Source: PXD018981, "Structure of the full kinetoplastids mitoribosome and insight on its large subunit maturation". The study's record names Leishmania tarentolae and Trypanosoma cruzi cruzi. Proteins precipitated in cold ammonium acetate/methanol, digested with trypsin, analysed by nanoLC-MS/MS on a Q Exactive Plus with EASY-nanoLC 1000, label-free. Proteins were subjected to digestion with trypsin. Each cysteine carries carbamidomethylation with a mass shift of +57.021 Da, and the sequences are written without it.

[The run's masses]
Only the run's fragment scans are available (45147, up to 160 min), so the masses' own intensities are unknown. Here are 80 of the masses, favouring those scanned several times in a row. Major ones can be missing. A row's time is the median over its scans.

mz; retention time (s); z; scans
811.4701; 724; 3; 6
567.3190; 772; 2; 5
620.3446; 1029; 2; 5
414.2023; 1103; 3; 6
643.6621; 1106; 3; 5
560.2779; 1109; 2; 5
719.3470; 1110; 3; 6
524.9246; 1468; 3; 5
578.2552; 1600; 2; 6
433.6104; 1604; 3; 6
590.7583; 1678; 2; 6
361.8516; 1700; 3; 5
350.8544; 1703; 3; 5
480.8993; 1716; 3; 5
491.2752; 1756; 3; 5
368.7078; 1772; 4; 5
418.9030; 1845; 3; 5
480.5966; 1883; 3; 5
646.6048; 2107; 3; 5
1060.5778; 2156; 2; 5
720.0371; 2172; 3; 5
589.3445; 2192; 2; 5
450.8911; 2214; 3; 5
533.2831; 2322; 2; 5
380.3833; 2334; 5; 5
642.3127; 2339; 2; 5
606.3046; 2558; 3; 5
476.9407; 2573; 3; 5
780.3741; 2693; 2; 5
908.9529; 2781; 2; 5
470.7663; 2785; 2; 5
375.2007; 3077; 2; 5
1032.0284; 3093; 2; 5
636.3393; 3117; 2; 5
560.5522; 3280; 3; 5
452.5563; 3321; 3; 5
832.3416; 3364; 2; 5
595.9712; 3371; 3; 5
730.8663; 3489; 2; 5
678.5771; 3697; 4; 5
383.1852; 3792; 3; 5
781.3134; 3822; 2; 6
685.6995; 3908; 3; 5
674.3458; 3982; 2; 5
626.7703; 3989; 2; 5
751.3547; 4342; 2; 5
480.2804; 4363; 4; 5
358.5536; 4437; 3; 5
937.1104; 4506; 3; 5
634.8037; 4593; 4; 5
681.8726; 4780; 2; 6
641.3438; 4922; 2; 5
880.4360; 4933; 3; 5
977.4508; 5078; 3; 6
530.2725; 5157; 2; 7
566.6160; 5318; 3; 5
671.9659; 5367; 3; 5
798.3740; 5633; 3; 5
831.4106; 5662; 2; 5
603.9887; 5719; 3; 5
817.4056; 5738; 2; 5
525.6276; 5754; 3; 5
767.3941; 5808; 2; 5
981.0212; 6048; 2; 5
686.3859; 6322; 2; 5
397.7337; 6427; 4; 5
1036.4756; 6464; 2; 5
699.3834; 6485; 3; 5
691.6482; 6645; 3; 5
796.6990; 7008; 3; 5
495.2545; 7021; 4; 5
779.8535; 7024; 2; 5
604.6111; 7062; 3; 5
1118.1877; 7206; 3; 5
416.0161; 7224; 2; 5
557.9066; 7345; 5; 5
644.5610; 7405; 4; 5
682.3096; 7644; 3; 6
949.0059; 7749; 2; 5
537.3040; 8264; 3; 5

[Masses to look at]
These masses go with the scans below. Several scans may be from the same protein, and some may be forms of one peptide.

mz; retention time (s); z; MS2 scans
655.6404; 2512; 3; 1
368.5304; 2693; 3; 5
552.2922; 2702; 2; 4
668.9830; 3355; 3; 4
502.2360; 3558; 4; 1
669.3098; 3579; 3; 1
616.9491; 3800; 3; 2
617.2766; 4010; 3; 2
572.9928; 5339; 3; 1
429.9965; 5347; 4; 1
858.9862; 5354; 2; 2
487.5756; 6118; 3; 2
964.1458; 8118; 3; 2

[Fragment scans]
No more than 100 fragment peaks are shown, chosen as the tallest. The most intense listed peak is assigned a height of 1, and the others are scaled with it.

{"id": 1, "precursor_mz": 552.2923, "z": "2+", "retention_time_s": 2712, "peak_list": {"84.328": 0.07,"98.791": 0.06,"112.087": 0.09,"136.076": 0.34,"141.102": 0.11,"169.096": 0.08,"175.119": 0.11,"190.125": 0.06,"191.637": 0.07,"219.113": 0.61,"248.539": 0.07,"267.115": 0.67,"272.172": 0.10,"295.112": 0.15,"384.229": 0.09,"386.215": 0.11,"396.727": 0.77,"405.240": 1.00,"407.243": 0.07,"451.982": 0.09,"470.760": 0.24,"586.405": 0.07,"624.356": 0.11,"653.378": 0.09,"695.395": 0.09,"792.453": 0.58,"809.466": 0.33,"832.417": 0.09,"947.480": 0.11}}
Fragment ions: y7^2+ = 405.240 | y7-17^2+ = 396.727 | a2 = 267.115 | y7-17 = 792.453 | imm Y = 136.076 | y7 = 809.466 | y8^2+ = 470.760 | b2 = 295.112 | internal-PA-28 = 141.102 | y3 = 386.215 | y1 = 175.119 | y5-17 = 624.356 | y2 = 272.172 | imm R-17 = 112.087 | b7 = 832.417 | y6-17 = 695.395 | internal-PA = 169.096
Top hit: YMPAVRNPR - 99%

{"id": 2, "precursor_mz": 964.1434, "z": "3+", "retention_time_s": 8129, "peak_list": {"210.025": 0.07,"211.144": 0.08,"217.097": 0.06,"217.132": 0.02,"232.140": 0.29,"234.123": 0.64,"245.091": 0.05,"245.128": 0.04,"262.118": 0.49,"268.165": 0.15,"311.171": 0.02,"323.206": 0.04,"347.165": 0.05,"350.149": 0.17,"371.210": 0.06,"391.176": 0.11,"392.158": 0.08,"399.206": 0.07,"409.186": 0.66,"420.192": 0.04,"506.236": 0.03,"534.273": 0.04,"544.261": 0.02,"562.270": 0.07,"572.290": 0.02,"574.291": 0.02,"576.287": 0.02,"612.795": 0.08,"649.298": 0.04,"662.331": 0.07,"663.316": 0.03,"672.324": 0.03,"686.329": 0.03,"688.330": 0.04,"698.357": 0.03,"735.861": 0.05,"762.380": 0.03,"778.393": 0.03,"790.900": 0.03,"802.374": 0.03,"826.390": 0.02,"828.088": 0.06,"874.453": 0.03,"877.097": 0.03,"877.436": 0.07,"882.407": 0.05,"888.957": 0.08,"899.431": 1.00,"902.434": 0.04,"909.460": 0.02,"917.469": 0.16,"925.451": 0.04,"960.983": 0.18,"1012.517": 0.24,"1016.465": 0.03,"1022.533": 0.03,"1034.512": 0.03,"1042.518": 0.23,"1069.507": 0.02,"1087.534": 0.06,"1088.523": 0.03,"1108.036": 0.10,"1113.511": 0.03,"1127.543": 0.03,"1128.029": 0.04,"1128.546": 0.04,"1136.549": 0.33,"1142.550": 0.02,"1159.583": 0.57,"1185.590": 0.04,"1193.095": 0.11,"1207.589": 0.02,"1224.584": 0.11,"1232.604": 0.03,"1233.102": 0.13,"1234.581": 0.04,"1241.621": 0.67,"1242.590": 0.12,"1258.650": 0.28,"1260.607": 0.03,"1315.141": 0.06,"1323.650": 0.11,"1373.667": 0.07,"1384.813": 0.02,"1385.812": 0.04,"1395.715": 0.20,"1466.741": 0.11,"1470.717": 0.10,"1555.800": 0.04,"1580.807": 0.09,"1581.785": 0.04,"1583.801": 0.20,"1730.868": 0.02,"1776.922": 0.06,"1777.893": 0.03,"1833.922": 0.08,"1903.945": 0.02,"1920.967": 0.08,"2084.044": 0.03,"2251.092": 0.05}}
Fragment ions: y8 = 899.431 | y23^2+ = 1241.621 | b3 = 409.186 | a2 = 234.123 | y10 = 1159.583 | b2 = 262.118 | y21^2+ = 1136.549 | y2 = 232.140 | y11 = 1258.650 | y9 = 1012.517 | y19^2+ = 1042.518 | y12 = 1395.715 | y18^2+ = 960.983 | y17^2+ = 917.469 | internal-PLG = 268.165 | y23-17^2+ = 1233.102 | y22^2+ = 1193.095 | y13 = 1466.741 | b3-18 = 391.176 | y20^2+ = 1108.036 | y14 = 1580.807 | internal-PL = 211.144 | y17 = 1833.922 | b3-17 = 392.158 | y18 = 1920.967 | y16^2+ = 888.957 | internal-PLGM = 399.206 | internal-PLGMY = 562.270 | y24^3+ M+1 = 877.436 | y24^2+ = 1315.141 | y16 = 1776.922 | y8-17 = 882.407 | b2-17 = 245.091 | y3 = 347.165 | y21-17^2+ = 1128.029 | internal-PLGMYS = 649.298 | internal-FP = 245.128 | y6 = 688.330 | y23-18^2+ = 1232.604 | b4 = 506.236 | y7 = 802.374 | y24^3+ = 877.097 | y14^2+ = 790.900 | y12^2+ = 698.357 | y21-18^2+ = 1127.543 | y19 = 2084.044 | y18-17 = 1903.945 | internal-FP-28 = 217.132 | internal-PVN = 311.171 | y5 = 574.291 | y10-17 = 1142.550 | b22-17^2+ = 1207.589
Top hit: NFFPLGMYSGPVNAHVFLPNNNLDGR - 99%

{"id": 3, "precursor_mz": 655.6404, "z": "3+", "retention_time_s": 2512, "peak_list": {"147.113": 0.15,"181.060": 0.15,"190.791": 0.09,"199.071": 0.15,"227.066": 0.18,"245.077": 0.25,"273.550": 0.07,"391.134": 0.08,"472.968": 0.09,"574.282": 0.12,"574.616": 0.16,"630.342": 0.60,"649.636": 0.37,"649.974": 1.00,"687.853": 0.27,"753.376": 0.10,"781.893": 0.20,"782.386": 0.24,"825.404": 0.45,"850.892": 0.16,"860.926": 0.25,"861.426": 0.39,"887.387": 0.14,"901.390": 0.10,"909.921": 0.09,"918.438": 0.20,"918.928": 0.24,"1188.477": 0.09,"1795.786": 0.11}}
Fragment ions: prec-17^3+ = 649.974 | y11^2+ = 630.342 | y15^2+ = 825.404 | y16^2+ M+1 = 861.426 | prec-18^3+ = 649.636 | y12^2+ = 687.853 | b2 = 245.077 | y16^2+ = 860.926 | y14^2+ = 781.893 | y17^2+ = 918.438 | b2-18 = 227.066 | y16^3+ M+1 = 574.616 | y1 = 147.113 | y16^3+ = 574.282 | y13^2+ = 753.376 | b17-17^2+ = 901.390 | b17^2+ = 909.921
Top hit: EDASGMN[+0.9840]NERRGQGLTTK - 85%

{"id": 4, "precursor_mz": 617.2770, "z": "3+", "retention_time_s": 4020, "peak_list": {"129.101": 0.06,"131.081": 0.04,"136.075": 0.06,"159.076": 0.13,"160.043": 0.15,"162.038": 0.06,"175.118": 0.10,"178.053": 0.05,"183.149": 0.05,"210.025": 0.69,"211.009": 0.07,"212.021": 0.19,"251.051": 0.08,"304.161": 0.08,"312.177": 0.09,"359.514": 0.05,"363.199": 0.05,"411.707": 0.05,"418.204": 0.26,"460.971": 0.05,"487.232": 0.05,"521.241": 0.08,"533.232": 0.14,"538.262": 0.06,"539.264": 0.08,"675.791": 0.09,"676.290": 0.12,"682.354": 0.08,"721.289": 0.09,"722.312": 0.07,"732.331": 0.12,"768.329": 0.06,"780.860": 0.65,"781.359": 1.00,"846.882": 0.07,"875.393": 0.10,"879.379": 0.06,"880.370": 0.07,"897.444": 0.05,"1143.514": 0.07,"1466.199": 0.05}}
Fragment ions: y14^2+ M+1 = 781.359 | y14^2+ = 780.860 | y3 = 418.204 | y4 = 533.232 | b2 = 159.076 | y12^2+ M+1 = 676.290 | y13^2+ = 732.331 | y1 = 175.118 | y6 = 721.289 | y12^2+ = 675.791 | internal-PLARED = 682.354 | y2 = 304.161 | a2 = 131.081
Top hit: TGMPLAREDASGMN[+0.9840]NER - 95%

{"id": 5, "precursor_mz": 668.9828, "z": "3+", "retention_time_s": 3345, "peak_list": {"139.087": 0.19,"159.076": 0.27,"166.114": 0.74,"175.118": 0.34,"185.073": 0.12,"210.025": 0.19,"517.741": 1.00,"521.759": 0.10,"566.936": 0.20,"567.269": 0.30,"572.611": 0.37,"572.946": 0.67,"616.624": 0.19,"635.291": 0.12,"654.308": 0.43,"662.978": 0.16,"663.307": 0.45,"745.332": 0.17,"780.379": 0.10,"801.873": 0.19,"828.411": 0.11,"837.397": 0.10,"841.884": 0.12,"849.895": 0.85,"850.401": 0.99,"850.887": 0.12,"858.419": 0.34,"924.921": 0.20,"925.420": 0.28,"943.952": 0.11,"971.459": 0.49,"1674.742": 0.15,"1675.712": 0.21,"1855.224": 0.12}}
Against scan 4, this peptide measures about 155.12 Da heavier. The peaks in common include scan 4's b2 and y1. Moved by the same mass, divided by the ion's charge: scan 4's y14^2+ to 858.419 (y15^2+ here).
Fragment ions: y9^2+ = 517.741 | y15-17^2+ M+1 = 850.401 | y15-17^2+ = 849.895 | y2^2+ = 166.114 | y15^3+ M+1 = 572.946 | b9 = 971.459 | prec-17^3+ = 663.307 | y15^3+ = 572.611 | y1 = 175.118 | y15^2+ = 858.419 | b2 = 159.076 | prec-18^3+ = 662.978 | b16 = 1674.742 | b10^2+ = 521.759
Top hit: TGMPLAREDASGMNNERR - 90%

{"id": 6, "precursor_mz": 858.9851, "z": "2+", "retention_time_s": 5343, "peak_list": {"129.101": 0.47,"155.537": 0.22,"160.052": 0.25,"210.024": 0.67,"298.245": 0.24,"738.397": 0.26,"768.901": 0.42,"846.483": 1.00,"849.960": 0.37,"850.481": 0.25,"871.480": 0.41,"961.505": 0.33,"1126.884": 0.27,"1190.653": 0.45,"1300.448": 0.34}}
Fragment ions: y7 = 846.483 | y10 = 1190.653 | b8 = 871.480 | y8 = 961.505 | y13^2+ = 738.397
Top hit: KIDGLTKDPQLVFSR - 90%

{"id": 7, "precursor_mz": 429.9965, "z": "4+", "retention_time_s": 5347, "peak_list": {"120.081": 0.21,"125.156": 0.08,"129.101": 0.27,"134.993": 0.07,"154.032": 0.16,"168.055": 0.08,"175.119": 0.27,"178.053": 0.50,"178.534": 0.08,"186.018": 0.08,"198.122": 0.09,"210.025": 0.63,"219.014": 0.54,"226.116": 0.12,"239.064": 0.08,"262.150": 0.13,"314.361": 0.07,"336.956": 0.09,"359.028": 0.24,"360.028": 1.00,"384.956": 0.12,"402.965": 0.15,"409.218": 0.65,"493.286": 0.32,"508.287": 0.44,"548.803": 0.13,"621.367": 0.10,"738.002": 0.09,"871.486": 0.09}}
Fragment ions: y3 = 409.218 | y4 = 508.287 | y1 = 175.119 | imm F = 120.081 | b10^2+ = 548.803 | y2 = 262.150 | y5 = 621.367 | b8 = 871.486
Top hit: KIDGLTKDPQLVFSR - 90%

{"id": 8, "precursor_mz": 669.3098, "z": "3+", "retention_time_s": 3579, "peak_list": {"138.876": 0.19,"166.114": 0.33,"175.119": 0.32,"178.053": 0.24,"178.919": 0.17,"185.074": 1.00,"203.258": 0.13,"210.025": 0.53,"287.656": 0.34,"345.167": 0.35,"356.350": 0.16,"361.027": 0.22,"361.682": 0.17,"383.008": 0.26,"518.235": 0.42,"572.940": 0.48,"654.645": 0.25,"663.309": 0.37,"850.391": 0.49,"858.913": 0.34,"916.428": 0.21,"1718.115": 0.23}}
Relative to scan 5, this peptide measures about 0.98 Da heavier. Shared peaks include scan 5's y1 and y2^2+. Shifted by that mass, divided by the ion's charge: that scan's y9^2+ to 518.235, y15^2+ to 858.913, y15^3+ to 572.940.
Fragment ions: y15-17^2+ = 850.391 | y15^3+ = 572.940 | y9^2+ = 518.235 | prec-18^3+ = 663.309 | y5^2+ = 345.167 | y15^2+ = 858.913 | y4^2+ = 287.656 | y2^2+ = 166.114 | y1 = 175.119
Top hit: TGMPLAREDASGMN[+0.9840]NERR - 80%; alternatively TGMPLAREDASGMNN[+0.9840]ERR - 5%
Same sequence; the site is what is uncertain.

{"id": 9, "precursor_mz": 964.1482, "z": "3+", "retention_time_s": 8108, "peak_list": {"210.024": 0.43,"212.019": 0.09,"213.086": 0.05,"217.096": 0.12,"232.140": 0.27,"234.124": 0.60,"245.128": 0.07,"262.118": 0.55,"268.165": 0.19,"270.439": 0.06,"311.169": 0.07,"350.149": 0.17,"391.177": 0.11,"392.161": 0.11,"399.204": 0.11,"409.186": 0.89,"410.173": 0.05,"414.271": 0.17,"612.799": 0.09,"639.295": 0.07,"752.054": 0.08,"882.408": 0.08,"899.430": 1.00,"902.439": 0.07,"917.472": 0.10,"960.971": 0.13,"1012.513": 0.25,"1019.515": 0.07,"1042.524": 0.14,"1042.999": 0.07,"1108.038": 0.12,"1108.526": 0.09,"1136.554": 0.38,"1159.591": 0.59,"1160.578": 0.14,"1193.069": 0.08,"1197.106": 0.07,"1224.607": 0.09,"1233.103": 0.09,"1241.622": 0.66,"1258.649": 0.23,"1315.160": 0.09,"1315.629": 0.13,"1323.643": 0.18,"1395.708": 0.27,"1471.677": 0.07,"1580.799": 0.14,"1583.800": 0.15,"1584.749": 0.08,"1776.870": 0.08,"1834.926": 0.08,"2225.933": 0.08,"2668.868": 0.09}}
Same precursor as scan 2 and at about the same time. Recurring here: that scan's y17^2+, y18^2+, y19^2+, y20^2+, y21^2+, y22^2+, y23^2+ and y24^2+.
Fragment ions: y8 = 899.430 | b3 = 409.186 | y23^2+ = 1241.622 | a2 = 234.124 | y10 = 1159.591 | b2 = 262.118 | y21^2+ = 1136.554 | y2 = 232.140 | y12 = 1395.708 | y9 = 1012.513 | y11 = 1258.649 | internal-PLG = 268.165 | y19^2+ = 1042.524 | y14 = 1580.799 | y18^2+ = 960.971 | y20^2+ = 1108.038 | b3-18 = 391.177 | internal-PLGM = 399.204 | b3-17 = 392.161 | y17^2+ = 917.472 | y23-17^2+ = 1233.103 | y24^2+ = 1315.160 | y8-17 = 882.408 | y22^2+ = 1193.069 | internal-FP = 245.128 | internal-PVN = 311.169
Top hit: NFFPLGMYSGPVNAHVFLPNNNLDGR - 90%

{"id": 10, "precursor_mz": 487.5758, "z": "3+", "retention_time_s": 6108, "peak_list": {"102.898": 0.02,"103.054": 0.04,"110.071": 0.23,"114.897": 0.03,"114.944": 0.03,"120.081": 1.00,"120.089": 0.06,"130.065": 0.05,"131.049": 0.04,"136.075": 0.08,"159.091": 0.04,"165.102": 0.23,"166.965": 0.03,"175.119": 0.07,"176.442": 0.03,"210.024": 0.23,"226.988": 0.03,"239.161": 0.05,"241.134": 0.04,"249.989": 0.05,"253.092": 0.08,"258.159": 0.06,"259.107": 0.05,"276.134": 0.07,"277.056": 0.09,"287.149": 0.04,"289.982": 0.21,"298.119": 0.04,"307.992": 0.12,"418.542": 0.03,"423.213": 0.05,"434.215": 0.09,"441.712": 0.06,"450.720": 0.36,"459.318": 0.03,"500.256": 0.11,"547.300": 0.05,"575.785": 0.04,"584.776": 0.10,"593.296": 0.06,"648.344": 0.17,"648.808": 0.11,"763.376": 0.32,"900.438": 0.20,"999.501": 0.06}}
Fragment ions: imm F = 120.081 | y7^2+ = 450.720 | y6 = 763.376 | imm H = 110.071 | y7 = 900.438 | y5 = 648.344 | y10-17^2+ = 648.808 | y8^2+ = 500.256 | y9-17^2+ = 584.776 | y3 = 434.215 | internal-HD = 253.092 | y1 = 175.119 | b2 = 276.134 | y8 = 999.501 | y9^2+ = 593.296 | y7-18^2+ = 441.712 | b2-17 = 259.107 | internal-WVH = 423.213 | y4 = 547.300 | imm W = 159.091
Top hit: FQWVHDTLCVR - 99%

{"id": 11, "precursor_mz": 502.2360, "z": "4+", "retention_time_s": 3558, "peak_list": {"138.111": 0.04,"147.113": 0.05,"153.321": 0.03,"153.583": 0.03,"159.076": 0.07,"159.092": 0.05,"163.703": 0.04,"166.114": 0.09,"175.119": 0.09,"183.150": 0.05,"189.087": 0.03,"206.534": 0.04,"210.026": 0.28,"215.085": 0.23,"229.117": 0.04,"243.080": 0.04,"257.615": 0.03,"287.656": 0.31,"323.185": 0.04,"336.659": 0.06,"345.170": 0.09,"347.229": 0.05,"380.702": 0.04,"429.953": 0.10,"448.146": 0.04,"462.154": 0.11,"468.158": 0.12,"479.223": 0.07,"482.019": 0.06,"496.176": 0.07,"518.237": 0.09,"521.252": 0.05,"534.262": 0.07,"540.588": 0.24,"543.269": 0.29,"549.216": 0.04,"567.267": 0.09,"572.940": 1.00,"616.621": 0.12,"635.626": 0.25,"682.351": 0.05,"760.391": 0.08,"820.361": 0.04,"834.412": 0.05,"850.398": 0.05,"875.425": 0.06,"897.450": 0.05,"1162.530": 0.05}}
Compared with scan 5, the neutral mass is about 0.99 Da heavier. The peaks in common include scan 5's b2, y1 and y2^2+. Moved by the same mass, divided by the ion's charge: scan 5's y9^2+ to 518.237, y15^3+ to 572.940.
Fragment ions: y15^3+ = 572.940 | y4^2+ = 287.656 | y17^3+ = 635.626 | y14^3+ = 540.588 | y16^3+ = 616.621 | y1 = 175.119 | y5^2+ = 345.170 | y2^2+ = 166.114 | y9^2+ = 518.237 | b2 = 159.076 | y5-17^2+ = 336.659 | internal-PLARED = 682.351 | y15-17^2+ = 850.398
Top hit: TGMPLAREDASGMN[+0.9840]NERR - 90%; alternatively TGMPLAREDASGMNN[+0.9840]ERR - 10%
Same sequence; the site is what is uncertain.

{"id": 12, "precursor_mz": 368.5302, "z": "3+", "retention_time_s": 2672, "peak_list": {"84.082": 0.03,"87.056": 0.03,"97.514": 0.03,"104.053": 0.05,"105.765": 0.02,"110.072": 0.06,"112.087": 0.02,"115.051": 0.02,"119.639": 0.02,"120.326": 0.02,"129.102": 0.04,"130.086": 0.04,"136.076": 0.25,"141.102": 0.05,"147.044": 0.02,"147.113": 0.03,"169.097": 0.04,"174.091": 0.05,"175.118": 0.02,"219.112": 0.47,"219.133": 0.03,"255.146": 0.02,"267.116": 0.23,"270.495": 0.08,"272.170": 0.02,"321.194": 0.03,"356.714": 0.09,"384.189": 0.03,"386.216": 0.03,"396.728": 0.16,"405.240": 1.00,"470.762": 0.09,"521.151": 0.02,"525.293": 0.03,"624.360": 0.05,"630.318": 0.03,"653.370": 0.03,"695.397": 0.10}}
The same neutral mass as scan 1, in a different charge state. Recurring here: that scan's y1, y2, y3, y7^2+ and y8^2+.
Fragment ions: y7^2+ = 405.240 | imm Y = 136.076 | a2 = 267.116 | y7-17^2+ = 396.728 | y6-17 = 695.397 | y6^2+ = 356.714 | y8^2+ = 470.762 | y7^3+ = 270.495 | internal-PA-28 = 141.102 | y5-17 = 624.360 | imm M = 104.053 | internal-PA = 169.097 | imm N = 87.056 | y5^2+ = 321.194 | y4-17 = 525.293 | y3 = 386.216 | y1 = 175.118 | imm R-17 = 112.087 | y2-17 = 255.146 | y2 = 272.170
Top hit: YMPAVRNPR - 99%

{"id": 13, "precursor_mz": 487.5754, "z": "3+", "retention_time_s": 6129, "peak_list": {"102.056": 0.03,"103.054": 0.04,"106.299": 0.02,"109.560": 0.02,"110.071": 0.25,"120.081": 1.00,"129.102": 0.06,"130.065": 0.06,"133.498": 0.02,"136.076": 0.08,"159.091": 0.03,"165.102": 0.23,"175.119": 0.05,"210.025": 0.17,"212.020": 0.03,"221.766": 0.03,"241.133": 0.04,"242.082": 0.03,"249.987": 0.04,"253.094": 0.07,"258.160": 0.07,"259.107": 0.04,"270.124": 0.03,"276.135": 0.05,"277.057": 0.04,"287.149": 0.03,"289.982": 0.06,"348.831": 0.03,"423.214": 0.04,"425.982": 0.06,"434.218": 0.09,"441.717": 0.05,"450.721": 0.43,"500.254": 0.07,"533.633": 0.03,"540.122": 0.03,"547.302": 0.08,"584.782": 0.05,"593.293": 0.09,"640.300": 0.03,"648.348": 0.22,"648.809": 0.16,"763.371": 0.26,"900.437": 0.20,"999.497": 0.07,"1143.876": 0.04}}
Same precursor as scan 10 and at about the same time. Shared peaks include that scan's y4, y5, y6, y7, y7^2+, y8, y8^2+ and y9^2+.
Fragment ions: imm F = 120.081 | y7^2+ = 450.721 | y6 = 763.371 | imm H = 110.071 | y5 = 648.348 | y7 = 900.437 | y10-17^2+ = 648.809 | y3 = 434.218 | y9^2+ = 593.293 | y4 = 547.302 | y8^2+ = 500.254 | internal-HD = 253.094 | y8 = 999.497 | b2 = 276.135 | y1 = 175.119 | y7-18^2+ = 441.717 | y9-17^2+ = 584.782 | b2-17 = 259.107 | internal-WVH = 423.214 | imm W = 159.091
Top hit: FQWVHDTLCVR - 99%

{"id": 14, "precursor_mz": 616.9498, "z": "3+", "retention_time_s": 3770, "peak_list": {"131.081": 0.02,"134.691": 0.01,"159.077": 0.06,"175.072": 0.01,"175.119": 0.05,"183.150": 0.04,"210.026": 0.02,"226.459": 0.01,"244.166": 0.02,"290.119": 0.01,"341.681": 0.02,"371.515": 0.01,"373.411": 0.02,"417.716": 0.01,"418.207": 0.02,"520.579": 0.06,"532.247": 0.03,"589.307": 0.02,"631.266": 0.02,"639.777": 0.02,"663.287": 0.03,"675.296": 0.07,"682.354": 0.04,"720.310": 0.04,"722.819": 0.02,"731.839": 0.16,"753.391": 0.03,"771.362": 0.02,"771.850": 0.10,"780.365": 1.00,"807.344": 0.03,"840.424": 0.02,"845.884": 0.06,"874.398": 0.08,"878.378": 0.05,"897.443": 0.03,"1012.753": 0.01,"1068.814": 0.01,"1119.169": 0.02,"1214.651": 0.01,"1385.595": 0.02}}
Relative to scan 4, this peptide measures about 0.98 Da lighter. Recurring here: that scan's b2, y1 and y3. Moved by the same mass, divided by the ion's charge: scan 4's y4 to 532.247, y6 to 720.310, y12^2+ to 675.296, y13^2+ to 731.839, y14^2+ to 780.365.
Fragment ions: y14^2+ = 780.365 | y13^2+ = 731.839 | y14-17^2+ = 771.850 | y16^2+ = 874.398 | y12^2+ = 675.296 | b2 = 159.077 | y14^3+ = 520.579 | y15^2+ = 845.884 | y1 = 175.119 | y8 = 878.378 | internal-PLARED = 682.354 | y6 = 720.310 | y4 = 532.247 | y7 = 807.344 | y5 = 663.287 | y11^2+ = 639.777 | a2 = 131.081 | y14-18^2+ = 771.362 | y3 = 418.207 | y11-17^2+ = 631.266 | b3 = 290.119
Top hit: TGMPLAREDASGMNNER - 99%

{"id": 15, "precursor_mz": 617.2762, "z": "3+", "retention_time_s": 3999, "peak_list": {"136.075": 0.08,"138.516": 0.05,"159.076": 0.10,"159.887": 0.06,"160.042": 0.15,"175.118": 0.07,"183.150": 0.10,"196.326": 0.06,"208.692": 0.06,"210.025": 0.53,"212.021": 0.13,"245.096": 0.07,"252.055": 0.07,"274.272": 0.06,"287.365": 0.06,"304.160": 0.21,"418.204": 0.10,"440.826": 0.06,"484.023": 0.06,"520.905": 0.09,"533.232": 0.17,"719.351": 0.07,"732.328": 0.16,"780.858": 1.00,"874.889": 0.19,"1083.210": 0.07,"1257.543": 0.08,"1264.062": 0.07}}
The same precursor as scan 4 and at about the same time. The peaks in common include that scan's b2, y1, y2, y3, y4, y13^2+ and y14^2+.
Fragment ions: y14^2+ = 780.858 | y2 = 304.160 | y16^2+ = 874.889 | y4 = 533.232 | y13^2+ = 732.328 | y3 = 418.204 | b2 = 159.076 | y14^3+ = 520.905 | y1 = 175.118
Top hit: TGMPLAREDASGMN[+0.9840]NER - 60%; alternatively TGMPLAREDASGMNN[+0.9840]ER - 40%
Same sequence; the site is what is uncertain.

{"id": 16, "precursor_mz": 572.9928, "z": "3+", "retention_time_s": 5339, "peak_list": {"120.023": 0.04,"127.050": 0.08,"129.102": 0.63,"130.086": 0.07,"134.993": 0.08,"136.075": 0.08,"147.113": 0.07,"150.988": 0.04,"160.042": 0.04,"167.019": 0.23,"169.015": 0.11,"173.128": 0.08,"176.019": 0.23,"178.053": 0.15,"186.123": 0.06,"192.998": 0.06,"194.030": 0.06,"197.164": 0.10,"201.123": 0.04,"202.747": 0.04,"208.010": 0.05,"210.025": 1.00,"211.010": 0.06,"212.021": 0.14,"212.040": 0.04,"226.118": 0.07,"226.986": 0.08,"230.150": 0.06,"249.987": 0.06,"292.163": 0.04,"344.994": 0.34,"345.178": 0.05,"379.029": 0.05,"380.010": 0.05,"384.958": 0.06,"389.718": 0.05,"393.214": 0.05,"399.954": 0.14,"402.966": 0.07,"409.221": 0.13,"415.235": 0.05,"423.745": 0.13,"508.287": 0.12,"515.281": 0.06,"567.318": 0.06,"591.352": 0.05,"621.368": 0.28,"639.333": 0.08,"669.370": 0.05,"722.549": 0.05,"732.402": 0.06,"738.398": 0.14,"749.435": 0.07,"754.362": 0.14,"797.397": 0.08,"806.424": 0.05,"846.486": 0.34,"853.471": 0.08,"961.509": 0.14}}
Same neutral mass as scan 7, at another charge and at about the same time. Shared peaks include scan 7's y3, y4 and y5.
Fragment ions: y7 = 846.486 | y5 = 621.368 | y13^2+ = 738.398 | y8 = 961.509 | y7^2+ = 423.745 | y3 = 409.221 | y4 = 508.287 | b8-18 = 853.471 | y6 = 749.435 | y6-17 = 732.402 | prec-17^3+ = 567.318 | y7-17^2+ = 415.235 | internal-TKD = 345.178
Top hit: KIDGLTKDPQLVFSR - 99%

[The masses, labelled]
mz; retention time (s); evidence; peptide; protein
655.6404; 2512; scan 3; EDASGMN[+0.9840]NERRGQGLTTK; Uncharacterized protein (A0A2V2V8G6)
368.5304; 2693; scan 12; YMPAVRNPR; Uncharacterized protein (A0A2V2V8G6)
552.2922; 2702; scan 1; YMPAVRNPR; Uncharacterized protein (A0A2V2V8G6)
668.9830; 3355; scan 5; TGMPLAREDASGMNNERR; Uncharacterized protein (A0A2V2V8G6)
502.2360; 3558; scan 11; TGMPLAREDASGMN[+0.9840]NERR (site uncertain); Uncharacterized protein (A0A2V2V8G6)
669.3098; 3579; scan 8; TGMPLAREDASGMN[+0.9840]NERR (site uncertain); Uncharacterized protein (A0A2V2V8G6)
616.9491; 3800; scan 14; TGMPLAREDASGMNNER; Uncharacterized protein (A0A2V2V8G6)
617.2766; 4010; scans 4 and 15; TGMPLAREDASGMN[+0.9840]NER; Uncharacterized protein (A0A2V2V8G6)
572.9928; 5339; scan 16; KIDGLTKDPQLVFSR; Uncharacterized protein (A0A2V2V8G6)
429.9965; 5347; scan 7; KIDGLTKDPQLVFSR; Uncharacterized protein (A0A2V2V8G6)
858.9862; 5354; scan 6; KIDGLTKDPQLVFSR; Uncharacterized protein (A0A2V2V8G6)
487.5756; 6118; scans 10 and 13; FQWVHDTLCVR; Uncharacterized protein (A0A2V2V8G6)
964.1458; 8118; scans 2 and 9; NFFPLGMYSGPVNAHVFLPNNNLDGR; Uncharacterized protein (A0A2V2V8G6)

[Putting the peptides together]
- Scans 1, 2, 3, 4, 5, 6, 7, 8, 9, 10, 11, 12, 13, 14, 15 and 16: 7 peptides of Uncharacterized protein (C3747_313g18, A0A2V2V8G6, Trypanosoma cruzi). These scans cover residues 19-44, 51-65, 77-87 and 118-151 of its 184 residues.